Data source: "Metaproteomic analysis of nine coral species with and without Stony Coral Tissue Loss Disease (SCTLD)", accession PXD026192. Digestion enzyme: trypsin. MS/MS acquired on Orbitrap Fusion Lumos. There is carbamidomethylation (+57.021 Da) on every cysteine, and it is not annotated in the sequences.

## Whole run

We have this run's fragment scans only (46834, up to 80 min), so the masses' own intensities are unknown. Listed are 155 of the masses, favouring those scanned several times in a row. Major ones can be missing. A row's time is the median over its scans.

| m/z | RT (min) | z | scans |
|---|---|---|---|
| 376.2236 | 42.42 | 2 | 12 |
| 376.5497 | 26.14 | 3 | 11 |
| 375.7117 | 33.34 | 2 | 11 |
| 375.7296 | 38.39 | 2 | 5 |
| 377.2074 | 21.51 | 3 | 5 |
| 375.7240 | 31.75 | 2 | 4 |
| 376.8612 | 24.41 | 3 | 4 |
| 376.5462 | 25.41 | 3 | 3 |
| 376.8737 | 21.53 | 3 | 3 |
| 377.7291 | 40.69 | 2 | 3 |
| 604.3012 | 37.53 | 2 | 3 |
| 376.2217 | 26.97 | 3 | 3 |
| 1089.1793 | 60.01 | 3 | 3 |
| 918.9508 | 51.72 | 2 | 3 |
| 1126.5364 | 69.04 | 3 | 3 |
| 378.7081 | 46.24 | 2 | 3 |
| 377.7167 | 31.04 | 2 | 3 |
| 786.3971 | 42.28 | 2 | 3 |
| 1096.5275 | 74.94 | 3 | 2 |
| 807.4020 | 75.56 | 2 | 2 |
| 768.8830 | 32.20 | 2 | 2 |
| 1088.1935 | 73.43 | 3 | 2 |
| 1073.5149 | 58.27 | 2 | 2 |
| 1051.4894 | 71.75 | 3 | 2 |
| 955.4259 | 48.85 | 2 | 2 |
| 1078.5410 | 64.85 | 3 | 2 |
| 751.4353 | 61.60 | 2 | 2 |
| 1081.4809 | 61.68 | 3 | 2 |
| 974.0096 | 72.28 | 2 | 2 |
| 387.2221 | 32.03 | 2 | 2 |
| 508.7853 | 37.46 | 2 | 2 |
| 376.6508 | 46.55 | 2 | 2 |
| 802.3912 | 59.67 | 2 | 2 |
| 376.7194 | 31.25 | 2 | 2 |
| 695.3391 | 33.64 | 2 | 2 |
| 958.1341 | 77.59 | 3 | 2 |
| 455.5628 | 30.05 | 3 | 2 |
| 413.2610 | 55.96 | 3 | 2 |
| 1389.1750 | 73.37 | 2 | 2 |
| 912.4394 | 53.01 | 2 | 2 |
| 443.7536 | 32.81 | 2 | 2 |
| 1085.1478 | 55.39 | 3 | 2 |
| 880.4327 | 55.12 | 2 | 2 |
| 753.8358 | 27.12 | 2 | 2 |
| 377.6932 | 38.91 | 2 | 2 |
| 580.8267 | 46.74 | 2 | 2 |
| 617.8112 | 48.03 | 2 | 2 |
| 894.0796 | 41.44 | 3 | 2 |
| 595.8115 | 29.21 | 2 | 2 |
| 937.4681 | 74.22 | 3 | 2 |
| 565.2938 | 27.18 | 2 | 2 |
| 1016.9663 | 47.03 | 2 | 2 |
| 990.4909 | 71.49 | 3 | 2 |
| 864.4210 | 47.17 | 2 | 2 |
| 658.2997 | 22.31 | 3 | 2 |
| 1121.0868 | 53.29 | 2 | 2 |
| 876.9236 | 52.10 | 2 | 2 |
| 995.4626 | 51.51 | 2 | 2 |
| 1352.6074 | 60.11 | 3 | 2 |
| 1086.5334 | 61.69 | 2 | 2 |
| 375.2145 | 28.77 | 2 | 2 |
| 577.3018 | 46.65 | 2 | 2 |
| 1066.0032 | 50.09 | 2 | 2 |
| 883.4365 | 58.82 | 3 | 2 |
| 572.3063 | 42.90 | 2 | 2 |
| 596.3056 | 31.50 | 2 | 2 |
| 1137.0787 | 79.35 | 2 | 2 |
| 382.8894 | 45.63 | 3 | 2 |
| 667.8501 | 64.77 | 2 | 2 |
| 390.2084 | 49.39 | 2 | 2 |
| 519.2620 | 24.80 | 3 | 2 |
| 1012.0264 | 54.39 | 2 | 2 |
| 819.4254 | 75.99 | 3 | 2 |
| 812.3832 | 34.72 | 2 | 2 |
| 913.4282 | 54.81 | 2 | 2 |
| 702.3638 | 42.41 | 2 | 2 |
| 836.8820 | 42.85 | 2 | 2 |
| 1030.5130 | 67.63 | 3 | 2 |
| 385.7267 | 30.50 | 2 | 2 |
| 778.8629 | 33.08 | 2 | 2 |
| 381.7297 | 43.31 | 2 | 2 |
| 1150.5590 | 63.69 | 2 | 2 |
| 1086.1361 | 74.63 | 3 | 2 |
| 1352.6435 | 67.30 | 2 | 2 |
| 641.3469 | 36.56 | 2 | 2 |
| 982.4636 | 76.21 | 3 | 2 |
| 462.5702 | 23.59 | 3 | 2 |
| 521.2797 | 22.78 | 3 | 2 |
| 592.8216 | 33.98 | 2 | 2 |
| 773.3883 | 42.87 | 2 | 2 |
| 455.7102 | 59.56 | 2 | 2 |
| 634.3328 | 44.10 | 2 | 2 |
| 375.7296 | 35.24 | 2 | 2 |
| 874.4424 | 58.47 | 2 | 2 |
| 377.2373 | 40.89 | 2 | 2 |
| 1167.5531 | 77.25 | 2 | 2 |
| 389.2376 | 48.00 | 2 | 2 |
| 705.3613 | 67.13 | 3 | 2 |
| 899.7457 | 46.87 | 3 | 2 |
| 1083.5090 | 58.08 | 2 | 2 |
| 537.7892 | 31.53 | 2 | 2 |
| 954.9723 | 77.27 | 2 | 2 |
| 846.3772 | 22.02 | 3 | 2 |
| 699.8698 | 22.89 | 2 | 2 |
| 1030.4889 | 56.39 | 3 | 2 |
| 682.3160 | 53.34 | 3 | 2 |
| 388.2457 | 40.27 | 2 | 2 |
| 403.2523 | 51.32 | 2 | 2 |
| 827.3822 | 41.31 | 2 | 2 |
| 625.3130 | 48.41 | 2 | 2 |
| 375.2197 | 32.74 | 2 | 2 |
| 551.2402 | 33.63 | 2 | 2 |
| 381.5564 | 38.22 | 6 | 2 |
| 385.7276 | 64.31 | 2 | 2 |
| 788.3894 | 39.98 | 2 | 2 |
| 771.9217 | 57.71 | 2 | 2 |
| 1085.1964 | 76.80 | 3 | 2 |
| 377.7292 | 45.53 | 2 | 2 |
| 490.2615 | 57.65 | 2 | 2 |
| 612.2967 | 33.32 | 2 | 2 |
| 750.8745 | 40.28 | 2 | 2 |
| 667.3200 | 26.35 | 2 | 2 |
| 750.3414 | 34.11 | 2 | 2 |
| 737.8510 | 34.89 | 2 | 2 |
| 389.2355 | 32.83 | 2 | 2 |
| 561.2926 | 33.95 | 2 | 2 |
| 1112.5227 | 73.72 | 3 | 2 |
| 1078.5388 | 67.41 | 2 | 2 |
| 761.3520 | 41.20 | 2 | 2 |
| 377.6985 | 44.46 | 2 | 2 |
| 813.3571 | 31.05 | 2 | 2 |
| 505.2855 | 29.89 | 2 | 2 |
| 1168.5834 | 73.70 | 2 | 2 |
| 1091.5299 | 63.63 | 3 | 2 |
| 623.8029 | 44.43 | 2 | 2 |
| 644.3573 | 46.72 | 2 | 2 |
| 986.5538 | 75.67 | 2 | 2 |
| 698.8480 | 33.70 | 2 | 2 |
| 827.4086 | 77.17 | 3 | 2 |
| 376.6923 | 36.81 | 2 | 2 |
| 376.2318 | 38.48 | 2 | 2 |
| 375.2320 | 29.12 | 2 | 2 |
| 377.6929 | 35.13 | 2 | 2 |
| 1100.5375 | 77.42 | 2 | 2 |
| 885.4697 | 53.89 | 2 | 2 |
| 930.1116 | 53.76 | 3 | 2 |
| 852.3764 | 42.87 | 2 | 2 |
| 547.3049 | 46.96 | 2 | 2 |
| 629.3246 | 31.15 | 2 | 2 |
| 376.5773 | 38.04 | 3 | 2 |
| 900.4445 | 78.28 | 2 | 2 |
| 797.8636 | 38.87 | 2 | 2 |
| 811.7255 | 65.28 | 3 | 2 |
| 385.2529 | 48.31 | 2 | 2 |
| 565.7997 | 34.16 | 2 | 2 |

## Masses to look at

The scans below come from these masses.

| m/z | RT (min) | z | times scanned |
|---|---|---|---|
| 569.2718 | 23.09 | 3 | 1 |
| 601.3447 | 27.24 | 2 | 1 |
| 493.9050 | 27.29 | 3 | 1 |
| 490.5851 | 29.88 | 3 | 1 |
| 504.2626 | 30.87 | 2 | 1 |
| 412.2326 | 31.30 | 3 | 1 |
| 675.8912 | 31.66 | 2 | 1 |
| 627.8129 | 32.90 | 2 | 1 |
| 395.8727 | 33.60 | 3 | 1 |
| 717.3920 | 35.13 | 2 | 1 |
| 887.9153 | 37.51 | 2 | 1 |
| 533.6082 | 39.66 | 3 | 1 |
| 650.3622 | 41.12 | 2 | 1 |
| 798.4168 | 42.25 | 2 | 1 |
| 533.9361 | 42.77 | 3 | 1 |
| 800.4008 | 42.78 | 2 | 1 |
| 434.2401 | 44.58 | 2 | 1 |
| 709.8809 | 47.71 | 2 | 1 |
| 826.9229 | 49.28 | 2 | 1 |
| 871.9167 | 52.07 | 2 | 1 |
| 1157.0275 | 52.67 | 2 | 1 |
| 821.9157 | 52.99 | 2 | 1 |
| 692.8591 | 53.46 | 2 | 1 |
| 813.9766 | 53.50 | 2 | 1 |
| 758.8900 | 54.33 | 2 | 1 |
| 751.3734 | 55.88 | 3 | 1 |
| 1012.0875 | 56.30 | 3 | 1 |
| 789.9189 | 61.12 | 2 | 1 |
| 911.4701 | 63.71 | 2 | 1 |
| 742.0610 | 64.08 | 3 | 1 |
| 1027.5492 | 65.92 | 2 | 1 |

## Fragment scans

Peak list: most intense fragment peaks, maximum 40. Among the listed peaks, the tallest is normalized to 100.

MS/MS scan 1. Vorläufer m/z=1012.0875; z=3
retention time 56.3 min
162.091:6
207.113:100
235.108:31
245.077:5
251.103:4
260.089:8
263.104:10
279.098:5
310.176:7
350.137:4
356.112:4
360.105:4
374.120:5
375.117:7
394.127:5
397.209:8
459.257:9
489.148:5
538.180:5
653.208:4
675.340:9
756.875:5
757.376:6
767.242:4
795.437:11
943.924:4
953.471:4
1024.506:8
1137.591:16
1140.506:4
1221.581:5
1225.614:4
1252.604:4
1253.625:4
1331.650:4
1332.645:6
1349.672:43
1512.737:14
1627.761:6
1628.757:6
Putative peptide: unassigned

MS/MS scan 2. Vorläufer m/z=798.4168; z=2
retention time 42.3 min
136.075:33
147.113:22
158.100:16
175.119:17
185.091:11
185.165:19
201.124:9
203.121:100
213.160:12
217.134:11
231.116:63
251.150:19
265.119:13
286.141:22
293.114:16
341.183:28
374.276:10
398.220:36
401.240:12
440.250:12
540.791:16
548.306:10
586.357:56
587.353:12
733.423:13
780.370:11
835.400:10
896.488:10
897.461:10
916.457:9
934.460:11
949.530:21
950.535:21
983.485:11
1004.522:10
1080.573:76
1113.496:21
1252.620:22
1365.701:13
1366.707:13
Putative peptide: MVIGDPSYFPDKVK (90%)
Assignments:
136.075:33 [imm(Y)]
147.113:22 [y1]
158.100:16 [none]
175.119:17 [none]
185.091:11 [internal PS]
185.165:19 [internal VI-CO]
201.124:9 [none]
203.121:100 [a2]
213.160:12 [internal VI]
217.134:11 [none]
231.116:63 [b2]
251.150:19 [none]
265.119:13 [none]
286.141:22 [internal IGD]
293.114:16 [none]
341.183:28 [internal PDK]
374.276:10 [y3]
398.220:36 [none]
401.240:12 [none]
440.250:12 [internal PDKV]
540.791:16 [y9²⁺]
548.306:10 [none]
586.357:56 [y5]
587.353:12 [none]
733.423:13 [y6]
780.370:11 [none]
835.400:10 [none]
896.488:10 [y7]
897.461:10 [none]
916.457:9 [none]
934.460:11 [none]
949.530:21 [none]
950.535:21 [none]
983.485:11 [none]
1004.522:10 [none]
1080.573:76 [y9]
1113.496:21 [none]
1252.620:22 [y11]
1365.701:13 [y12]
1366.707:13 [y12 iso1]

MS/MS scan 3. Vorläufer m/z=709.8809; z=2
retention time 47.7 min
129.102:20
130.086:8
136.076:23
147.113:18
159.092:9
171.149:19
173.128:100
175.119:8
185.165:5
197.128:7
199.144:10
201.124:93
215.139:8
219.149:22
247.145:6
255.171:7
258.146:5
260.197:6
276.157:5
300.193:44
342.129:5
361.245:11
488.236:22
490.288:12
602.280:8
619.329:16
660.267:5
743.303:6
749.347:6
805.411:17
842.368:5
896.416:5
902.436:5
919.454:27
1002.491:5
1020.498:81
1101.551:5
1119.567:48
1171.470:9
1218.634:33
Putative peptide: SIVVTNWEETIK (99%)
Assignments:
129.102:20 [y1-H2O]
130.086:8 [y1-NH3]
136.076:23 [none]
147.113:18 [y1]
159.092:9 [imm(W)]
171.149:19 [internal VV-CO]
173.128:100 [a2]
175.119:8 [none]
185.165:5 [none]
197.128:7 [internal TI-H2O]
199.144:10 [internal VV]
201.124:93 [b2]
215.139:8 [internal TI]
219.149:22 [none]
247.145:6 [none]
255.171:7 [none]
258.146:5 [none]
260.197:6 [y2]
276.157:5 [none]
300.193:44 [b3]
342.129:5 [none]
361.245:11 [y3]
488.236:22 [none]
490.288:12 [y4]
602.280:8 [none]
619.329:16 [y5]
660.267:5 [none]
743.303:6 [none]
749.347:6 [none]
805.411:17 [y6]
842.368:5 [none]
896.416:5 [none]
902.436:5 [y7-NH3]
919.454:27 [y7]
1002.491:5 [y8-H2O]
1020.498:81 [y8]
1101.551:5 [y9-H2O]
1119.567:48 [y9]
1171.470:9 [none]
1218.634:33 [y10]

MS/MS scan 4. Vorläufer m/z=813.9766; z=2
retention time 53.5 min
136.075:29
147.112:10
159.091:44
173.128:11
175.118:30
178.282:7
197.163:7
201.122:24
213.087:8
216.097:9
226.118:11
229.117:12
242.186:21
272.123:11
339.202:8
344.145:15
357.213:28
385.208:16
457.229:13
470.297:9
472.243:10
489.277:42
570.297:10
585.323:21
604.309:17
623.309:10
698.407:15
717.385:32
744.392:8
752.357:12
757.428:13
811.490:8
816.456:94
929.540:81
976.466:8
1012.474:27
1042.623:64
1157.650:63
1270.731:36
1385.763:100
Putative peptide: LKDLDLIVLDNSLR (99%)
Assignments:
136.075:29 [none]
147.112:10 [none]
159.091:44 [none]
173.128:11 [internal SL-CO]
175.118:30 [y1]
178.282:7 [none]
197.163:7 [none]
201.122:24 [internal SL]
213.087:8 [none]
216.097:9 [none]
226.118:11 [none]
229.117:12 [internal DL]
242.186:21 [b2]
272.123:11 [none]
339.202:8 [b3-H2O]
344.145:15 [internal DLD]
357.213:28 [b3]
385.208:16 [none]
457.229:13 [internal DLDL]
470.297:9 [b4]
472.243:10 [internal KDLD]
489.277:42 [y4]
570.297:10 [none]
585.323:21 [b5]
604.309:17 [y5]
623.309:10 [none]
698.407:15 [b6]
717.385:32 [y6]
744.392:8 [none]
752.357:12 [none]
757.428:13 [y13²⁺]
811.490:8 [b7]
816.456:94 [y7]
929.540:81 [y8]
976.466:8 [none]
1012.474:27 [none]
1042.623:64 [y9]
1157.650:63 [y10]
1270.731:36 [y11]
1385.763:100 [y12]

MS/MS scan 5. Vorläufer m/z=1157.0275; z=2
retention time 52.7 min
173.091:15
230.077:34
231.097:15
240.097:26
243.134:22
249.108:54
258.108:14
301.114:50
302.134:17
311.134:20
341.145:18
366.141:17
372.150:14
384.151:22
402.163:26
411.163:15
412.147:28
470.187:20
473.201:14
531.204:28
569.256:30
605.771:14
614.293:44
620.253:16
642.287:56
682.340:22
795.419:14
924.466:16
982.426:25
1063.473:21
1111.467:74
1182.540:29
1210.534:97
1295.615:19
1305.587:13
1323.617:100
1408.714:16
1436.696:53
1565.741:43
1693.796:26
Putative peptide: FLDEHPGGEEVLLEQAGGDATE (90%)
Assignments:
173.091:15 [internal AT]
230.077:34 [internal GGD]
231.097:15 [y2-H2O]
240.097:26 [internal EQ-H2O]
243.134:22 [internal LE]
249.108:54 [y2]
258.108:14 [internal EQ]
301.114:50 [internal AGGD]
302.134:17 [y3-H2O]
311.134:20 [none]
341.145:18 [internal PGGE]
366.141:17 [none]
372.150:14 [none]
384.151:22 [none]
402.163:26 [none]
411.163:15 [none]
412.147:28 [none]
470.187:20 [internal PGGEE]
473.201:14 [none]
531.204:28 [y6-H2O]
569.256:30 [internal PGGEEV]
605.771:14 [b11²⁺]
614.293:44 [a5]
620.253:16 [y7]
642.287:56 [b5]
682.340:22 [none]
795.419:14 [none]
924.466:16 [none]
982.426:25 [b9]
1063.473:21 [none]
1111.467:74 [b10]
1182.540:29 [a11]
1210.534:97 [b11]
1295.615:19 [a12]
1305.587:13 [none]
1323.617:100 [b12]
1408.714:16 [a13]
1436.696:53 [b13]
1565.741:43 [b14]
1693.796:26 [b15]

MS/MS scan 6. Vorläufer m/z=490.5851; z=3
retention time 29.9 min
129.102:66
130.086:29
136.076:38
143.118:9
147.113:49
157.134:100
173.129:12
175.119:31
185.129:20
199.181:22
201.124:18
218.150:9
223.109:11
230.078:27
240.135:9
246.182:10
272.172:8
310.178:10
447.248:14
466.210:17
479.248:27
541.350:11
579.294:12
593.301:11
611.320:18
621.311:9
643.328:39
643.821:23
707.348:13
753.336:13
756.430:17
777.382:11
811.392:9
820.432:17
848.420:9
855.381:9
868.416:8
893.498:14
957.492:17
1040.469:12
Putative peptide: ALDNVHLM(+15.99)EANVK (99%)
Assignments:
129.102:66 [y1-H2O]
130.086:29 [y1-NH3]
136.076:38 [none]
143.118:9 [none]
147.113:49 [y1]
157.134:100 [a2]
173.129:12 [none]
175.119:31 [none]
185.129:20 [b2]
199.181:22 [none]
201.124:18 [none]
218.150:9 [none]
223.109:11 [none]
230.078:27 [none]
240.135:9 [none]
246.182:10 [y2]
272.172:8 [none]
310.178:10 [none]
447.248:14 [y8-CH4SO²⁺]
466.210:17 [internal DNVH]
479.248:27 [y8²⁺]
541.350:11 [none]
579.294:12 [none]
593.301:11 [none]
611.320:18 [y11-CH4SO²⁺]
621.311:9 [none]
643.328:39 [y11²⁺]
643.821:23 [none]
707.348:13 [y6]
753.336:13 [none]
756.430:17 [y7-CH4SO]
777.382:11 [none]
811.392:9 [none]
820.432:17 [y7]
848.420:9 [none]
855.381:9 [none]
868.416:8 [none]
893.498:14 [none]
957.492:17 [y8]
1040.469:12 [none]

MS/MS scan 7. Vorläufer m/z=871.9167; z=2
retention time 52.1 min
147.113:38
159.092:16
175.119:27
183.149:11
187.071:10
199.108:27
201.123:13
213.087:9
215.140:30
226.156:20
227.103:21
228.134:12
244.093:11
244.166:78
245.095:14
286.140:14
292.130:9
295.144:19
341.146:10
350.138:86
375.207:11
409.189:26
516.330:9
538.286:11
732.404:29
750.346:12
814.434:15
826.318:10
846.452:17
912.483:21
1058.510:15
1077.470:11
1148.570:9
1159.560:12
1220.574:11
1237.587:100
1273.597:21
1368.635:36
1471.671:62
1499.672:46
Putative peptide: RVFITDNFEDMMPK (99%)
Assignments:
147.113:38 [y1]
159.092:16 [none]
175.119:27 [none]
183.149:11 [none]
187.071:10 [none]
199.108:27 [none]
201.123:13 [none]
213.087:9 [none]
215.140:30 [internal IT]
226.156:20 [y2-H2O]
227.103:21 [none]
228.134:12 [none]
244.093:11 [none]
244.166:78 [y2]
245.095:14 [none]
286.140:14 [none]
292.130:9 [none]
295.144:19 [none]
341.146:10 [none]
350.138:86 [none]
375.207:11 [y3]
409.189:26 [none]
516.330:9 [b4]
538.286:11 [none]
732.404:29 [b6]
750.346:12 [b12²⁺]
814.434:15 [none]
826.318:10 [none]
846.452:17 [b7]
912.483:21 [none]
1058.510:15 [none]
1077.470:11 [none]
1148.570:9 [none]
1159.560:12 [none]
1220.574:11 [b10-NH3]
1237.587:100 [b10]
1273.597:21 [none]
1368.635:36 [b11]
1471.671:62 [a12]
1499.672:46 [b12]

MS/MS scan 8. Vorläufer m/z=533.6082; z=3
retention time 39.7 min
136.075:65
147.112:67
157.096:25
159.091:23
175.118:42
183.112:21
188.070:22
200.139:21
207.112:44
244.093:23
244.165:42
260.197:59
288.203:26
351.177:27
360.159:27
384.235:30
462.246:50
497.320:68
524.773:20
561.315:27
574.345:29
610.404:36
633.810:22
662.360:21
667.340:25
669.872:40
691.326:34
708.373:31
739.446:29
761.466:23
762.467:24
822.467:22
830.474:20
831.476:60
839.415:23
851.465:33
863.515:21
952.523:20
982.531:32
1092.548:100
Putative peptide: GVVNHPGEFTVWTR (90%)
Assignments:
136.075:65 [none]
147.112:67 [none]
157.096:25 [b2]
159.091:23 [imm(W)]
175.118:42 [y1]
183.112:21 [none]
188.070:22 [none]
200.139:21 [none]
207.112:44 [none]
244.093:23 [none]
244.165:42 [none]
260.197:59 [none]
288.203:26 [none]
351.177:27 [internal VNH]
360.159:27 [none]
384.235:30 [none]
462.246:50 [y3]
497.320:68 [none]
524.773:20 [none]
561.315:27 [y4]
574.345:29 [none]
610.404:36 [none]
633.810:22 [none]
662.360:21 [y5]
667.340:25 [none]
669.872:40 [none]
691.326:34 [none]
708.373:31 [none]
739.446:29 [none]
761.466:23 [none]
762.467:24 [none]
822.467:22 [none]
830.474:20 [none]
831.476:60 [none]
839.415:23 [none]
851.465:33 [none]
863.515:21 [none]
952.523:20 [none]
982.531:32 [none]
1092.548:100 [y9]

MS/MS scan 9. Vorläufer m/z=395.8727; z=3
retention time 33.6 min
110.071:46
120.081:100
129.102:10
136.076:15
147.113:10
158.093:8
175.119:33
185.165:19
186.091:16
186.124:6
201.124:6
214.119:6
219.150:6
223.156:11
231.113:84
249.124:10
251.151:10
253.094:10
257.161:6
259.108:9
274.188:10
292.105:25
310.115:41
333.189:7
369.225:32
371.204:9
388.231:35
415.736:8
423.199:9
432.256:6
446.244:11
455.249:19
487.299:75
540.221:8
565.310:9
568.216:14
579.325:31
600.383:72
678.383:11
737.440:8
Putative peptide: EFGDHLVNVR (99%)
Assignments:
110.071:46 [imm(H)]
120.081:100 [imm(F)]
129.102:10 [none]
136.076:15 [none]
147.113:10 [none]
158.093:8 [y1-NH3]
175.119:33 [y1]
185.165:19 [none]
186.091:16 [none]
186.124:6 [internal VN-CO]
201.124:6 [none]
214.119:6 [internal VN]
219.150:6 [none]
223.156:11 [internal HL-CO]
231.113:84 [none]
249.124:10 [a2]
251.151:10 [internal HL]
253.094:10 [internal DH]
257.161:6 [y2-NH3]
259.108:9 [b2-H2O]
274.188:10 [y2]
292.105:25 [none]
310.115:41 [internal GDH]
333.189:7 [none]
369.225:32 [y6²⁺]
371.204:9 [y3-NH3]
388.231:35 [y3]
415.736:8 [none]
423.199:9 [internal GDHL]
432.256:6 [none]
446.244:11 [y8-H2O²⁺]
455.249:19 [y8²⁺]
487.299:75 [y4]
540.221:8 [none]
565.310:9 [none]
568.216:14 [b5-H2O]
579.325:31 [none]
600.383:72 [y5]
678.383:11 [none]
737.440:8 [y6]

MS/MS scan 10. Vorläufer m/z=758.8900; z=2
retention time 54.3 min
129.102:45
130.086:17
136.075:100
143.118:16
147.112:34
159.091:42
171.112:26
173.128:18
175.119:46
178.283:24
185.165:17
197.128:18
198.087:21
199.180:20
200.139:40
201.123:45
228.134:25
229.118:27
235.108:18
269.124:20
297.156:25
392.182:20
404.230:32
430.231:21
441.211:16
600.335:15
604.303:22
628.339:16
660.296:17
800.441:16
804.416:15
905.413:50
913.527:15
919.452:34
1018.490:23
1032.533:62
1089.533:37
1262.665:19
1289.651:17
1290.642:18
Putative peptide: NLSLAIWDTAGAER (85%)
Assignments:
129.102:45 [none]
130.086:17 [none]
136.075:100 [none]
143.118:16 [none]
147.112:34 [none]
159.091:42 [imm(W)]
171.112:26 [none]
173.128:18 [none]
175.119:46 [y1]
178.283:24 [none]
185.165:17 [none]
197.128:18 [none]
198.087:21 [none]
199.180:20 [none]
200.139:40 [a2]
201.123:45 [none]
228.134:25 [b2]
229.118:27 [none]
235.108:18 [none]
269.124:20 [none]
297.156:25 [b3-H2O]
392.182:20 [none]
404.230:32 [none]
430.231:21 [none]
441.211:16 [none]
600.335:15 [none]
604.303:22 [y6]
628.339:16 [none]
660.296:17 [none]
800.441:16 [none]
804.416:15 [none]
905.413:50 [y8]
913.527:15 [none]
919.452:34 [none]
1018.490:23 [y9]
1032.533:62 [none]
1089.533:37 [y10]
1262.665:19 [none]
1289.651:17 [y12]
1290.642:18 [none]

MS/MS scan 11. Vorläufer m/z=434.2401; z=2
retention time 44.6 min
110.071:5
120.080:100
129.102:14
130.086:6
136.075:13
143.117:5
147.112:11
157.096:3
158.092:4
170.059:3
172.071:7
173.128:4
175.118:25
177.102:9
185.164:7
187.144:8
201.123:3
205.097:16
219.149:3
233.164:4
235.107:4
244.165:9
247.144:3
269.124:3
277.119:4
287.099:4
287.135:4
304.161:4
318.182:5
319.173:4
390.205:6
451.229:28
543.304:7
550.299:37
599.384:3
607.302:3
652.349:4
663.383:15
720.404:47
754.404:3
Putative peptide: FGLVFER (99%)
Assignments:
110.071:5 [none]
120.080:100 [imm(F)]
129.102:14 [none]
130.086:6 [none]
136.075:13 [none]
143.117:5 [none]
147.112:11 [none]
157.096:3 [none]
158.092:4 [y1-NH3]
170.059:3 [none]
172.071:7 [none]
173.128:4 [none]
175.118:25 [y1]
177.102:9 [a2]
185.164:7 [none]
187.144:8 [none]
201.123:3 [none]
205.097:16 [b2]
219.149:3 [internal VF-CO]
233.164:4 [none]
235.107:4 [none]
244.165:9 [none]
247.144:3 [internal VF]
269.124:3 [none]
277.119:4 [internal FE]
287.099:4 [none]
287.135:4 [y2-NH3]
304.161:4 [y2]
318.182:5 [b3]
319.173:4 [none]
390.205:6 [none]
451.229:28 [y3]
543.304:7 [none]
550.299:37 [y4]
599.384:3 [none]
607.302:3 [none]
652.349:4 [none]
663.383:15 [y5]
720.404:47 [y6]
754.404:3 [none]

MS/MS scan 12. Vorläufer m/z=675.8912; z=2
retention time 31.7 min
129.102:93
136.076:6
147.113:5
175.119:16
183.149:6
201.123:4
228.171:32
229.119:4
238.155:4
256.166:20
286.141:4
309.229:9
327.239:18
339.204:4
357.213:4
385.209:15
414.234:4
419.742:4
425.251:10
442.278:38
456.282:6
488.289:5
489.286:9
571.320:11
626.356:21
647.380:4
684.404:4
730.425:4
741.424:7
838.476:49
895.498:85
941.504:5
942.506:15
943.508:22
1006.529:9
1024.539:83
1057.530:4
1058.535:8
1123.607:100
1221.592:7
Putative peptide: not identified

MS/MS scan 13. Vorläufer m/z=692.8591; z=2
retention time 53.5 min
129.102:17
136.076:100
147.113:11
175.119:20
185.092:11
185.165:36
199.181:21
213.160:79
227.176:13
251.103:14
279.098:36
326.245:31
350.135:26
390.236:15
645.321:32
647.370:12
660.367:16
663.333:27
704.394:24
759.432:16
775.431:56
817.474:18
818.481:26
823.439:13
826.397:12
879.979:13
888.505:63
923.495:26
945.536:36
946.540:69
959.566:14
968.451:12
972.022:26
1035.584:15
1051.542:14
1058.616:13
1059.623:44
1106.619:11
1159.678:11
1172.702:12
Putative peptide: no reliable match

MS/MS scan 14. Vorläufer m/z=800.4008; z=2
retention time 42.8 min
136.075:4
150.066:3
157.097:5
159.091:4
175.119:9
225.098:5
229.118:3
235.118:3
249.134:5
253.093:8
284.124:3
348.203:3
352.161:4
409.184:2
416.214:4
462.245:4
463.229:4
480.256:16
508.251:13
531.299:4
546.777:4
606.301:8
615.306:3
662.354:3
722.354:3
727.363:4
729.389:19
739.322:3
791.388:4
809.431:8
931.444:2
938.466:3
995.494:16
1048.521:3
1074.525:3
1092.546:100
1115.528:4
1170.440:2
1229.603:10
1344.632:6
Relative to scan 8, this peptide measures about 0.98 Da heavier. Recurring here: scan 8's b2, y1, y3, y5 and y9.
Putative peptide: GVVN(+0.98)HPGEFTVWTR (99%)
Assignments:
136.075:4 [none]
150.066:3 [none]
157.097:5 [b2]
159.091:4 [imm(W)]
175.119:9 [y1]
225.098:5 [internal N(+0.98)H-CO]
229.118:3 [none]
235.118:3 [internal HP]
249.134:5 [none]
253.093:8 [internal N(+0.98)H]
284.124:3 [internal PGE]
348.203:3 [none]
352.161:4 [internal VN(+0.98)H]
409.184:2 [none]
416.214:4 [none]
462.245:4 [y3]
463.229:4 [none]
480.256:16 [a5]
508.251:13 [b5]
531.299:4 [none]
546.777:4 [y9²⁺]
606.301:8 [y10-H2O²⁺]
615.306:3 [y10²⁺]
662.354:3 [y5]
722.354:3 [y12²⁺]
727.363:4 [none]
729.389:19 [none]
739.322:3 [none]
791.388:4 [parent-H2O²⁺]
809.431:8 [y6]
931.444:2 [none]
938.466:3 [y7]
995.494:16 [y8]
1048.521:3 [none]
1074.525:3 [y9-H2O]
1092.546:100 [y9]
1115.528:4 [none]
1170.440:2 [none]
1229.603:10 [y10]
1344.632:6 [y11]

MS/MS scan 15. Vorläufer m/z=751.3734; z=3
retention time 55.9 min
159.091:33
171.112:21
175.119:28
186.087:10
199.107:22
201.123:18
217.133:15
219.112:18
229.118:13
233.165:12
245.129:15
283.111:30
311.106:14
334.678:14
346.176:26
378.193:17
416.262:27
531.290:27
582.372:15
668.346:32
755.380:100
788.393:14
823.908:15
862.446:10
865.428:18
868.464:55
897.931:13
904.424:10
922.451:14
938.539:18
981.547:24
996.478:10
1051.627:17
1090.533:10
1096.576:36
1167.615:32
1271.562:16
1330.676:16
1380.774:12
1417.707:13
Putative peptide: TPFLM(+15.99)AGTSYADLLSHDIQR (99%)
Assignments:
159.091:33 [none]
171.112:21 [a2]
175.119:28 [y1]
186.087:10 [none]
199.107:22 [b2]
201.123:18 [internal LS]
217.133:15 [internal PF-CO]
219.112:18 [none]
229.118:13 [internal DL]
233.165:12 [none]
245.129:15 [internal PF]
283.111:30 [none]
311.106:14 [none]
334.678:14 [y5²⁺]
346.176:26 [b3]
378.193:17 [y6²⁺]
416.262:27 [y3]
531.290:27 [y4]
582.372:15 [none]
668.346:32 [y5]
755.380:100 [y6]
788.393:14 [y14²⁺]
823.908:15 [y15²⁺]
862.446:10 [none]
865.428:18 [none]
868.464:55 [y7]
897.931:13 [none]
904.424:10 [b9-H2O]
922.451:14 [none]
938.539:18 [none]
981.547:24 [y8]
996.478:10 [none]
1051.627:17 [none]
1090.533:10 [none]
1096.576:36 [y9]
1167.615:32 [y10]
1271.562:16 [b12]
1330.676:16 [y11]
1380.774:12 [none]
1417.707:13 [y12]

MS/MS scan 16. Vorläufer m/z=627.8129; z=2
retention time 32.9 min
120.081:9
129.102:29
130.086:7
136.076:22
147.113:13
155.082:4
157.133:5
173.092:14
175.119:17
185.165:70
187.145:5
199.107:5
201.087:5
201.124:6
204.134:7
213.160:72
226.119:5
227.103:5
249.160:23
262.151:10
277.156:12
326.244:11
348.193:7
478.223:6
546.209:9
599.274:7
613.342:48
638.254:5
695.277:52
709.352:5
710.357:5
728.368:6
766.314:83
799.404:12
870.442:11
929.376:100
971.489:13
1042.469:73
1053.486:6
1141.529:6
Putative peptide: LVIYAGCSESR (99%)
Assignments:
120.081:9 [none]
129.102:29 [none]
130.086:7 [none]
136.076:22 [imm(Y)]
147.113:13 [none]
155.082:4 [none]
157.133:5 [none]
173.092:14 [none]
175.119:17 [y1]
185.165:70 [a2]
187.145:5 [none]
199.107:5 [none]
201.087:5 [none]
201.124:6 [none]
204.134:7 [none]
213.160:72 [b2]
226.119:5 [none]
227.103:5 [none]
249.160:23 [internal IY-CO]
262.151:10 [y2]
277.156:12 [internal IY]
326.244:11 [b3]
348.193:7 [internal IYA]
478.223:6 [y4]
546.209:9 [none]
599.274:7 [none]
613.342:48 [none]
638.254:5 [y5]
695.277:52 [y6]
709.352:5 [none]
710.357:5 [none]
728.368:6 [none]
766.314:83 [y7]
799.404:12 [none]
870.442:11 [none]
929.376:100 [y8]
971.489:13 [none]
1042.469:73 [y9]
1053.486:6 [none]
1141.529:6 [y10]
Likely co-fragmented peptide: VLATAADPNLGGR, 2+, precursor 627.84. Ions: y6 613.342, y7 728.368, y8 799.404, y9 870.442, y10 971.489

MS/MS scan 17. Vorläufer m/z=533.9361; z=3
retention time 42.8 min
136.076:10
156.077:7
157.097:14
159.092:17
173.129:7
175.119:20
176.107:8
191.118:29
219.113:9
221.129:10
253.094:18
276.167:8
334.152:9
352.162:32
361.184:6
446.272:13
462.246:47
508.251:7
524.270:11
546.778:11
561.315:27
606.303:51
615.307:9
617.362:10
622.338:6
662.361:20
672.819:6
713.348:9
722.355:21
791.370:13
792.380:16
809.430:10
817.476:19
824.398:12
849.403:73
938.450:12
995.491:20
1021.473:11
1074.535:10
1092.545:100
Same neutral mass as scan 14, in a different charge state and at about the same time. Recurring here: that scan's y3, y5, y6, y8, y9, y9²⁺, y10²⁺ and y12²⁺.
Putative peptide: GVVN(+0.98)HPGEFTVWTR (99%)
Assignments:
136.076:10 [none]
156.077:7 [none]
157.097:14 [b2]
159.092:17 [imm(W)]
173.129:7 [none]
175.119:20 [y1]
176.107:8 [none]
191.118:29 [none]
219.113:9 [none]
221.129:10 [none]
253.094:18 [internal N(+0.98)H]
276.167:8 [y2]
334.152:9 [none]
352.162:32 [internal VN(+0.98)H]
361.184:6 [none]
446.272:13 [none]
462.246:47 [y3]
508.251:7 [b5]
524.270:11 [none]
546.778:11 [y9²⁺]
561.315:27 [y4]
606.303:51 [y10-H2O²⁺]
615.307:9 [y10²⁺]
617.362:10 [none]
622.338:6 [none]
662.361:20 [y5]
672.819:6 [y11²⁺]
713.348:9 [b13²⁺]
722.355:21 [y12²⁺]
791.370:13 [b8]
792.380:16 [none]
809.430:10 [y6]
817.476:19 [none]
824.398:12 [none]
849.403:73 [none]
938.450:12 [none]
995.491:20 [y8]
1021.473:11 [b10-H2O]
1074.535:10 [y9-H2O]
1092.545:100 [y9]

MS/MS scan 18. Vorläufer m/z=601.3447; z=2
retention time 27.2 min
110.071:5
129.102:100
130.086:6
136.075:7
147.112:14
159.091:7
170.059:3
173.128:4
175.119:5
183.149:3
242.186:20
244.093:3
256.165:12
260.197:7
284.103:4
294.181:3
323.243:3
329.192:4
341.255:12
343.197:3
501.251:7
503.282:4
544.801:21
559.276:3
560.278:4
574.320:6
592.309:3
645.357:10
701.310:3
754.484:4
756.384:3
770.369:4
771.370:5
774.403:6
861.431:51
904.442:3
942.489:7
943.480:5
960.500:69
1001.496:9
Putative peptide: IKVSEAANELK (99%)
Assignments:
110.071:5 [none]
129.102:100 [y1-H2O]
130.086:6 [y1-NH3]
136.075:7 [none]
147.112:14 [y1]
159.091:7 [none]
170.059:3 [none]
173.128:4 [none]
175.119:5 [none]
183.149:3 [none]
242.186:20 [b2]
244.093:3 [internal NE]
256.165:12 [none]
260.197:7 [y2]
284.103:4 [none]
294.181:3 [none]
323.243:3 [b3-H2O]
329.192:4 [none]
341.255:12 [b3]
343.197:3 [none]
501.251:7 [none]
503.282:4 [y4]
544.801:21 [y10²⁺]
559.276:3 [none]
560.278:4 [none]
574.320:6 [y5]
592.309:3 [none]
645.357:10 [y6]
701.310:3 [none]
754.484:4 [none]
756.384:3 [y7-H2O]
770.369:4 [none]
771.370:5 [none]
774.403:6 [y7]
861.431:51 [y8]
904.442:3 [none]
942.489:7 [b9]
943.480:5 [y9-NH3]
960.500:69 [y9]
1001.496:9 [none]

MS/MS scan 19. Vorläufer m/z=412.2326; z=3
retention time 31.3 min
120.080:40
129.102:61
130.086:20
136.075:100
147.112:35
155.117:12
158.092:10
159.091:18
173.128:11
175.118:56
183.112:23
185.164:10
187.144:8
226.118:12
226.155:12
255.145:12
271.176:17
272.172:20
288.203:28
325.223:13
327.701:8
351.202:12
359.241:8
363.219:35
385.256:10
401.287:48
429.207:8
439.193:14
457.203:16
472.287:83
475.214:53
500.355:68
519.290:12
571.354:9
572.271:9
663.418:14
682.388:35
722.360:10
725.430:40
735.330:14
Putative peptide: KGSSDPYVILR (99%)
Assignments:
120.080:40 [none]
129.102:61 [none]
130.086:20 [none]
136.075:100 [imm(Y)]
147.112:35 [none]
155.117:12 [none]
158.092:10 [y1-NH3]
159.091:18 [none]
173.128:11 [none]
175.118:56 [y1]
183.112:23 [none]
185.164:10 [none]
187.144:8 [none]
226.118:12 [none]
226.155:12 [none]
255.145:12 [b3-H2O]
271.176:17 [y2-NH3]
272.172:20 [none]
288.203:28 [y2]
325.223:13 [none]
327.701:8 [none]
351.202:12 [none]
359.241:8 [none]
363.219:35 [none]
385.256:10 [none]
401.287:48 [y3]
429.207:8 [none]
439.193:14 [none]
457.203:16 [b5-H2O]
472.287:83 [none]
475.214:53 [b5]
500.355:68 [y4]
519.290:12 [none]
571.354:9 [none]
572.271:9 [b6]
663.418:14 [y5]
682.388:35 [none]
722.360:10 [none]
725.430:40 [none]
735.330:14 [b7]

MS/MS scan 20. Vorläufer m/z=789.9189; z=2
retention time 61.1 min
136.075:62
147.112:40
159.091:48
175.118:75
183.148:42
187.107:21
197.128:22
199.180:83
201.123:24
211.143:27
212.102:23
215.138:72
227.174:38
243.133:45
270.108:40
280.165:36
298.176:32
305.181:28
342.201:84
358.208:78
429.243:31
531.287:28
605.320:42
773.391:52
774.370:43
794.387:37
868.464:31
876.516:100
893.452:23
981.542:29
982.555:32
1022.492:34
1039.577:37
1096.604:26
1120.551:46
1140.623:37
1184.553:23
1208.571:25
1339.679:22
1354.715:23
Putative peptide: none found

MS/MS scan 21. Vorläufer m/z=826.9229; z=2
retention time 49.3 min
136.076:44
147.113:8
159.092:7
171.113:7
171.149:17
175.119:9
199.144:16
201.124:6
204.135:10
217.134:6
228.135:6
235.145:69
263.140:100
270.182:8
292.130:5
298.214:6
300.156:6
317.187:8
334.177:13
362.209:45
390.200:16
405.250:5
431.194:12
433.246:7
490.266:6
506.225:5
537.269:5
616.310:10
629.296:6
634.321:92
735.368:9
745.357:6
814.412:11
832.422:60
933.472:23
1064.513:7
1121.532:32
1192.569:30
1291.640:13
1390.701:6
Putative peptide: YVVVAGMTPTPFGEGK (99%)
Assignments:
136.076:44 [imm(Y)]
147.113:8 [y1]
159.092:7 [none]
171.113:7 [internal VA]
171.149:17 [internal VV-CO]
175.119:9 [none]
199.144:16 [internal VV]
201.124:6 [none]
204.135:10 [y2]
217.134:6 [none]
228.135:6 [internal VAG]
235.145:69 [a2]
263.140:100 [b2]
270.182:8 [internal VVA]
292.130:5 [none]
298.214:6 [internal VVV]
300.156:6 [internal TPT]
317.187:8 [none]
334.177:13 [none]
362.209:45 [b3]
390.200:16 [y4]
405.250:5 [none]
431.194:12 [internal MTPT]
433.246:7 [none]
490.266:6 [none]
506.225:5 [none]
537.269:5 [y5]
616.310:10 [y6-H2O]
629.296:6 [internal PTPFGE]
634.321:92 [y6]
735.368:9 [y7]
745.357:6 [none]
814.412:11 [y8-H2O]
832.422:60 [y8]
933.472:23 [y9]
1064.513:7 [y10]
1121.532:32 [y11]
1192.569:30 [y12]
1291.640:13 [y13]
1390.701:6 [y14]

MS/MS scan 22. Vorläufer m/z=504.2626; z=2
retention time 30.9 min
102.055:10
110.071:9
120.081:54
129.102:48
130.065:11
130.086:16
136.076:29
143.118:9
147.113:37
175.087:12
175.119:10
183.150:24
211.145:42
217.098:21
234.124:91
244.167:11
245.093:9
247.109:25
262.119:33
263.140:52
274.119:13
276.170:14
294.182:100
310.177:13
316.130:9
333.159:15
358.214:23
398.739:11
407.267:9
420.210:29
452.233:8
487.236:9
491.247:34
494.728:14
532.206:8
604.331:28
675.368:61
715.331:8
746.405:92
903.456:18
Putative peptide: NFAALASGEK (99%)
Assignments:
102.055:10 [imm(E)]
110.071:9 [none]
120.081:54 [imm(F)]
129.102:48 [y1-H2O]
130.065:11 [none]
130.086:16 [y1-NH3]
136.076:29 [none]
143.118:9 [none]
147.113:37 [y1]
175.087:12 [none]
175.119:10 [none]
183.150:24 [none]
211.145:42 [none]
217.098:21 [none]
234.124:91 [a2]
244.167:11 [none]
245.093:9 [b2-NH3]
247.109:25 [none]
262.119:33 [b2]
263.140:52 [none]
274.119:13 [none]
276.170:14 [none]
294.182:100 [none]
310.177:13 [none]
316.130:9 [b3-NH3]
333.159:15 [b3]
358.214:23 [none]
398.739:11 [none]
407.267:9 [none]
420.210:29 [y4]
452.233:8 [none]
487.236:9 [none]
491.247:34 [y5]
494.728:14 [none]
532.206:8 [none]
604.331:28 [y6]
675.368:61 [y7]
715.331:8 [none]
746.405:92 [y8]
903.456:18 [none]

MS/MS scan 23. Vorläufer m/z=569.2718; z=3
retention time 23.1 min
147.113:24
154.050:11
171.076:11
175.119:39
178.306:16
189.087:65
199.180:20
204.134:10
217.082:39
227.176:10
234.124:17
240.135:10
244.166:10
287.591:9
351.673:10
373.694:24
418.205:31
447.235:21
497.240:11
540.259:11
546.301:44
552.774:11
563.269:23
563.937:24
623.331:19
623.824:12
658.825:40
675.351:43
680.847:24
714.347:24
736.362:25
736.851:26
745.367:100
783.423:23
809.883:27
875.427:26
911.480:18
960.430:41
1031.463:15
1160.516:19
Putative peptide: SEEN(+0.98)RITEAEKNER (95%)
Assignments:
147.113:24 [none]
154.050:11 [none]
171.076:11 [none]
175.119:39 [y1]
178.306:16 [none]
189.087:65 [a2]
199.180:20 [none]
204.134:10 [none]
217.082:39 [b2]
227.176:10 [none]
234.124:17 [none]
240.135:10 [none]
244.166:10 [none]
287.591:9 [none]
351.673:10 [none]
373.694:24 [y6²⁺]
418.205:31 [y3]
447.235:21 [none]
497.240:11 [none]
540.259:11 [y13³⁺]
546.301:44 [y4]
552.774:11 [none]
563.269:23 [parent-H2O³⁺]
563.937:24 [none]
623.331:19 [y10²⁺]
623.824:12 [none]
658.825:40 [none]
675.351:43 [y5]
680.847:24 [y11²⁺]
714.347:24 [none]
736.362:25 [y12-H2O²⁺]
736.851:26 [y12-NH3²⁺]
745.367:100 [y12²⁺]
783.423:23 [none]
809.883:27 [y13²⁺]
875.427:26 [y7]
911.480:18 [none]
960.430:41 [b8]
1031.463:15 [b9]
1160.516:19 [b10]

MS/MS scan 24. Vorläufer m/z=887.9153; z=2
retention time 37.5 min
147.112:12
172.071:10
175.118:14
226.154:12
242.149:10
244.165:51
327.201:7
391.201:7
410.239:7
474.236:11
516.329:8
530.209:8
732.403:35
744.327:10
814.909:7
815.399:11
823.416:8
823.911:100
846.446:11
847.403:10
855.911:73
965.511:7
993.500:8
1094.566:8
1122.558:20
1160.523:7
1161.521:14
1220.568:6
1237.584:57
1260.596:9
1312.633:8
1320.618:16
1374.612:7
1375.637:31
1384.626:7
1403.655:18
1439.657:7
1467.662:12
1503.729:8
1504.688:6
Relative to scan 7, the neutral mass is about 32.00 Da heavier. The peaks in common include scan 7's b4, b6, b7, b10, y1 and y2.
Putative peptide: RVFITDNFEDM(+15.99)M(+15.99)PK (99%)
Assignments:
147.112:12 [y1]
172.071:10 [none]
175.118:14 [none]
226.154:12 [y2-H2O]
242.149:10 [none]
244.165:51 [y2]
327.201:7 [y3-CH4SO]
391.201:7 [y3]
410.239:7 [none]
474.236:11 [y4-CH4SO]
516.329:8 [b4]
530.209:8 [none]
732.403:35 [b6]
744.327:10 [none]
814.909:7 [none]
815.399:11 [none]
823.416:8 [none]
823.911:100 [none]
846.446:11 [b7]
847.403:10 [none]
855.911:73 [parent-CH4SO²⁺]
965.511:7 [none]
993.500:8 [none]
1094.566:8 [a9]
1122.558:20 [b9]
1160.523:7 [none]
1161.521:14 [none]
1220.568:6 [b10-NH3]
1237.584:57 [b10]
1260.596:9 [none]
1312.633:8 [none]
1320.618:16 [b11-CH4SO]
1374.612:7 [none]
1375.637:31 [none]
1384.626:7 [b11]
1403.655:18 [none]
1439.657:7 [none]
1467.662:12 [b12-CH4SO]
1503.729:8 [none]
1504.688:6 [none]

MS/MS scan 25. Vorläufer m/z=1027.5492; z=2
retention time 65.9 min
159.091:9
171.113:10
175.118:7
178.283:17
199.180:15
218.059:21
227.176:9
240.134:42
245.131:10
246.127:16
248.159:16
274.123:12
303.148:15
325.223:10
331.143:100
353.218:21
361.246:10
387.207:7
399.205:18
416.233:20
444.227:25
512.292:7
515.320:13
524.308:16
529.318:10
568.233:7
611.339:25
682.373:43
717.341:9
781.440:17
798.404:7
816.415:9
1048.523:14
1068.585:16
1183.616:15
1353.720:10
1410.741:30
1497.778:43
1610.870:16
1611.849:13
Putative peptide: IGCLLSGGLDSSLVASYLTK (99%)
Assignments:
159.091:9 [none]
171.113:10 [b2]
175.118:7 [none]
178.283:17 [none]
199.180:15 [internal LL-CO]
218.059:21 [internal GC]
227.176:9 [internal LL]
240.134:42 [none]
245.131:10 [none]
246.127:16 [internal CL-CO]
248.159:16 [y2]
274.123:12 [internal CL]
303.148:15 [a3]
325.223:10 [none]
331.143:100 [b3]
353.218:21 [none]
361.246:10 [y3]
387.207:7 [internal CLL]
399.205:18 [none]
416.233:20 [a4]
444.227:25 [b4]
512.292:7 [none]
515.320:13 [none]
524.308:16 [y4]
529.318:10 [none]
568.233:7 [none]
611.339:25 [y5]
682.373:43 [y6]
717.341:9 [none]
781.440:17 [y7]
798.404:7 [none]
816.415:9 [none]
1048.523:14 [none]
1068.585:16 [y10]
1183.616:15 [y11]
1353.720:10 [y13]
1410.741:30 [y14]
1497.778:43 [y15]
1610.870:16 [y16]
1611.849:13 [none]

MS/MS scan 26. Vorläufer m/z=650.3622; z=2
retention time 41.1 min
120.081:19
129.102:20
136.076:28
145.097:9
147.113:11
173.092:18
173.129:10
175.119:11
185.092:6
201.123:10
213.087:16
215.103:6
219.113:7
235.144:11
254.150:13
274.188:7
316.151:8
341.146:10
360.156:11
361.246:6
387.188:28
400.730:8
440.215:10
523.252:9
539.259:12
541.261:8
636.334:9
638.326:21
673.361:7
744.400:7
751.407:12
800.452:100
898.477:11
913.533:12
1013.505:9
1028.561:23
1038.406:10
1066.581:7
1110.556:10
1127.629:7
Putative peptide: ATVDIPENVTIK (99%)
Assignments:
120.081:19 [none]
129.102:20 [y1-H2O]
136.076:28 [none]
145.097:9 [a2]
147.113:11 [y1]
173.092:18 [b2]
173.129:10 [internal TV-CO]
175.119:11 [none]
185.092:6 [none]
201.123:10 [internal TV]
213.087:16 [none]
215.103:6 [internal VD]
219.113:7 [none]
235.144:11 [none]
254.150:13 [b3-H2O]
274.188:7 [none]
316.151:8 [internal TVD]
341.146:10 [internal PEN]
360.156:11 [none]
361.246:6 [y3]
387.188:28 [b4]
400.730:8 [y7²⁺]
440.215:10 [internal PENV]
523.252:9 [none]
539.259:12 [none]
541.261:8 [internal PENVT]
636.334:9 [none]
638.326:21 [none]
673.361:7 [none]
744.400:7 [none]
751.407:12 [none]
800.452:100 [y7]
898.477:11 [none]
913.533:12 [y8]
1013.505:9 [none]
1028.561:23 [y9]
1038.406:10 [none]
1066.581:7 [none]
1110.556:10 [none]
1127.629:7 [y10]

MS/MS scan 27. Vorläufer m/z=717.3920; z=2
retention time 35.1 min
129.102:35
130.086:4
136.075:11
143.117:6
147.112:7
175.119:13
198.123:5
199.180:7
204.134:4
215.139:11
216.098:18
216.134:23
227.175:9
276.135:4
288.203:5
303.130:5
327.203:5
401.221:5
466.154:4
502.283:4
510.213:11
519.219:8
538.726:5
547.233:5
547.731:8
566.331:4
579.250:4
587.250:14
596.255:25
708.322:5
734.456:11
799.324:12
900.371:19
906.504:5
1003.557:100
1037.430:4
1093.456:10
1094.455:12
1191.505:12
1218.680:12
Putative peptide: SQSKPGDFVLTVR (99%)
Assignments:
129.102:35 [none]
130.086:4 [none]
136.075:11 [none]
143.117:6 [none]
147.112:7 [none]
175.119:13 [y1]
198.123:5 [none]
199.180:7 [none]
204.134:4 [none]
215.139:11 [none]
216.098:18 [b2]
216.134:23 [none]
227.175:9 [none]
276.135:4 [none]
288.203:5 [none]
303.130:5 [b3]
327.203:5 [none]
401.221:5 [none]
466.154:4 [none]
502.283:4 [y9²⁺]
510.213:11 [none]
519.219:8 [none]
538.726:5 [none]
547.233:5 [none]
547.731:8 [none]
566.331:4 [y10²⁺]
579.250:4 [none]
587.250:14 [none]
596.255:25 [none]
708.322:5 [none]
734.456:11 [y6]
799.324:12 [none]
900.371:19 [none]
906.504:5 [y8]
1003.557:100 [y9]
1037.430:4 [none]
1093.456:10 [none]
1094.455:12 [none]
1191.505:12 [none]
1218.680:12 [y11]

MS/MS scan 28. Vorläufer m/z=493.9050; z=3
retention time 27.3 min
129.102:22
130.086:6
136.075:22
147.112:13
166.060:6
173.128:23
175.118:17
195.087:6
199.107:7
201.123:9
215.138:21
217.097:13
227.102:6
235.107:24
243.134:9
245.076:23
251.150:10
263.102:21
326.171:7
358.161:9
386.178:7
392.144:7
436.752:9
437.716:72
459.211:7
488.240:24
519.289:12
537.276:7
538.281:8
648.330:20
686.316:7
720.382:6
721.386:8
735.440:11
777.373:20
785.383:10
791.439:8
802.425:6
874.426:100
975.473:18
Putative peptide: FDELTPEESKER (99%)
Assignments:
129.102:22 [none]
130.086:6 [none]
136.075:22 [none]
147.112:13 [none]
166.060:6 [none]
173.128:23 [none]
175.118:17 [y1]
195.087:6 [none]
199.107:7 [internal TP]
201.123:9 [none]
215.138:21 [internal LT]
217.097:13 [none]
227.102:6 [internal PE]
235.107:24 [a2]
243.134:9 [internal EL]
245.076:23 [internal DE]
251.150:10 [none]
263.102:21 [b2]
326.171:7 [none]
358.161:9 [internal DEL]
386.178:7 [none]
392.144:7 [b3]
436.752:9 [none]
437.716:72 [y7²⁺]
459.211:7 [internal DELT]
488.240:24 [y8²⁺]
519.289:12 [y4]
537.276:7 [none]
538.281:8 [none]
648.330:20 [y5]
686.316:7 [none]
720.382:6 [none]
721.386:8 [none]
735.440:11 [none]
777.373:20 [y6]
785.383:10 [none]
791.439:8 [none]
802.425:6 [none]
874.426:100 [y7]
975.473:18 [y8]

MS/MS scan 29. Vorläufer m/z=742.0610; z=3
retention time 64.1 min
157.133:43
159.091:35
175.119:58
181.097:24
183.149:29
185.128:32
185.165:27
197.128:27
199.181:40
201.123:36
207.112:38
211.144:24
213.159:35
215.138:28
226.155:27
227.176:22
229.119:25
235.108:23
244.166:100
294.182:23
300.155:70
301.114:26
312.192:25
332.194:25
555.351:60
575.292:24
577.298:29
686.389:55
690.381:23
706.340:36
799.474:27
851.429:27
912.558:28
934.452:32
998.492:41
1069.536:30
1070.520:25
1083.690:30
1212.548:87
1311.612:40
Putative peptide: AYDKVLEDYDVLLMPTIPK picked at isotope +1 (99%)
Assignments:
157.133:43 [none]
159.091:35 [none]
175.119:58 [none]
181.097:24 [none]
183.149:29 [none]
185.128:32 [none]
185.165:27 [none]
197.128:27 [none]
199.181:40 [none]
201.123:36 [none]
207.112:38 [a2]
211.144:24 [none]
213.159:35 [none]
215.138:28 [none]
226.155:27 [y2-H2O]
227.176:22 [none]
229.119:25 [none]
235.108:23 [b2]
244.166:100 [y2]
294.182:23 [internal PTI-H2O]
300.155:70 [none]
301.114:26 [none]
312.192:25 [internal PTI]
332.194:25 [none]
555.351:60 [y5]
575.292:24 [none]
577.298:29 [b5]
686.389:55 [y6]
690.381:23 [b6]
706.340:36 [none]
799.474:27 [y7]
851.429:27 [none]
912.558:28 [y8]
934.452:32 [b8]
998.492:41 [none]
1069.536:30 [none]
1070.520:25 [none]
1083.690:30 [none]
1212.548:87 [b10]
1311.612:40 [b11]

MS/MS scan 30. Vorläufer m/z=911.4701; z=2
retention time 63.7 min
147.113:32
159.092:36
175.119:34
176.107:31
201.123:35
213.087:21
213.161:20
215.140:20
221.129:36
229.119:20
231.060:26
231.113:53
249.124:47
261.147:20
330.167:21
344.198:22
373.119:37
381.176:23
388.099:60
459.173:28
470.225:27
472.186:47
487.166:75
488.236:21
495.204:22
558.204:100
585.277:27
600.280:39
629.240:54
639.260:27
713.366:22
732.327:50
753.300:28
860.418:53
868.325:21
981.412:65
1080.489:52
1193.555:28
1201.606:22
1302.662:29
Putative peptide: FTLSATDLLKPDCVLE (90%)
Assignments:
147.113:32 [none]
159.092:36 [none]
175.119:34 [none]
176.107:31 [none]
201.123:35 [none]
213.087:21 [none]
213.161:20 [none]
215.140:20 [none]
221.129:36 [a2]
229.119:20 [none]
231.060:26 [none]
231.113:53 [b2-H2O]
249.124:47 [b2]
261.147:20 [y2]
330.167:21 [internal TDL]
344.198:22 [b3-H2O]
373.119:37 [internal PDC]
381.176:23 [none]
388.099:60 [none]
459.173:28 [none]
470.225:27 [none]
472.186:47 [internal PDCV]
487.166:75 [none]
488.236:21 [none]
495.204:22 [none]
558.204:100 [none]
585.277:27 [none]
600.280:39 [none]
629.240:54 [none]
639.260:27 [none]
713.366:22 [none]
732.327:50 [y6]
753.300:28 [none]
860.418:53 [y7]
868.325:21 [none]
981.412:65 [none]
1080.489:52 [none]
1193.555:28 [none]
1201.606:22 [y10]
1302.662:29 [y11]

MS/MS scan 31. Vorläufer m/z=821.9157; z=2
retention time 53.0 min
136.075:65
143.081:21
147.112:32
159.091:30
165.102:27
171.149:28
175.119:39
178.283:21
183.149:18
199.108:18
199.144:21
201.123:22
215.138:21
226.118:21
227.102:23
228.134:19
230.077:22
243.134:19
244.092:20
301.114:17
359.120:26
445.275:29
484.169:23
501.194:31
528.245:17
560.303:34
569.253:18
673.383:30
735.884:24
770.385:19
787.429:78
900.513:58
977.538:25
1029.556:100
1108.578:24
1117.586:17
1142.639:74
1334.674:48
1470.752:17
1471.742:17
Putative peptide: ATPQQAQEVHHQLR (40%)
Assignments:
136.075:65 [none]
143.081:21 [none]
147.112:32 [none]
159.091:30 [none]
165.102:27 [none]
171.149:28 [none]
175.119:39 [y1]
178.283:21 [none]
183.149:18 [none]
199.108:18 [none]
199.144:21 [none]
201.123:22 [none]
215.138:21 [none]
226.118:21 [none]
227.102:23 [none]
228.134:19 [none]
230.077:22 [none]
243.134:19 [none]
244.092:20 [none]
301.114:17 [none]
359.120:26 [none]
445.275:29 [none]
484.169:23 [none]
501.194:31 [none]
528.245:17 [none]
560.303:34 [none]
569.253:18 [none]
673.383:30 [none]
735.884:24 [y12²⁺]
770.385:19 [none]
787.429:78 [none]
900.513:58 [none]
977.538:25 [none]
1029.556:100 [none]
1108.578:24 [none]
1117.586:17 [y9]
1142.639:74 [none]
1334.674:48 [none]
1470.752:17 [y12]
1471.742:17 [none]

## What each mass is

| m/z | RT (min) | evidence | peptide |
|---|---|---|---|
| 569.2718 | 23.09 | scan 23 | SEEN(+0.98)RITEAEKNER |
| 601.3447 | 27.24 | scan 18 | IKVSEAANELK |
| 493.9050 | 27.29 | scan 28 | FDELTPEESKER |
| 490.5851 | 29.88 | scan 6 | ALDNVHLM(+15.99)EANVK |
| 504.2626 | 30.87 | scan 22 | NFAALASGEK |
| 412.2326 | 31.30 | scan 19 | KGSSDPYVILR |
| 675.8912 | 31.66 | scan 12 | no label |
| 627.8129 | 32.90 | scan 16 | LVIYAGCSESR |
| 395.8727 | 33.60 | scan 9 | EFGDHLVNVR |
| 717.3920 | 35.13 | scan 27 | SQSKPGDFVLTVR |
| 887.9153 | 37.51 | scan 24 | RVFITDNFEDM(+15.99)M(+15.99)PK |
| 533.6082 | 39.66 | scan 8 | GVVNHPGEFTVWTR |
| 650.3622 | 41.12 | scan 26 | ATVDIPENVTIK |
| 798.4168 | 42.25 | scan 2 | MVIGDPSYFPDKVK |
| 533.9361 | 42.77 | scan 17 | GVVN(+0.98)HPGEFTVWTR |
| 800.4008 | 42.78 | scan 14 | GVVN(+0.98)HPGEFTVWTR |
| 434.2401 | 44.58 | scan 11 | FGLVFER |
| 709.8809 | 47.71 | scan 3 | SIVVTNWEETIK |
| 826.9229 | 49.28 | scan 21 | YVVVAGMTPTPFGEGK |
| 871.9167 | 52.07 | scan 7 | RVFITDNFEDMMPK |
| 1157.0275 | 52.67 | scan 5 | FLDEHPGGEEVLLEQAGGDATE |
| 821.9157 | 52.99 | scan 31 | ATPQQAQEVHHQLR (only a guess) |
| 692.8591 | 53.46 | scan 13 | no label |
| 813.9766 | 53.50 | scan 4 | LKDLDLIVLDNSLR |
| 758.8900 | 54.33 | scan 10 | NLSLAIWDTAGAER |
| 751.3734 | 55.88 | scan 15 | TPFLM(+15.99)AGTSYADLLSHDIQR |
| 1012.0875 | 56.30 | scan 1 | no label |
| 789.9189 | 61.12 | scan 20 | no label |
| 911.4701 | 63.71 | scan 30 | FTLSATDLLKPDCVLE |
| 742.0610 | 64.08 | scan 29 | AYDKVLEDYDVLLMPTIPK picked at isotope +1 |
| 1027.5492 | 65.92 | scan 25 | IGCLLSGGLDSSLVASYLTK |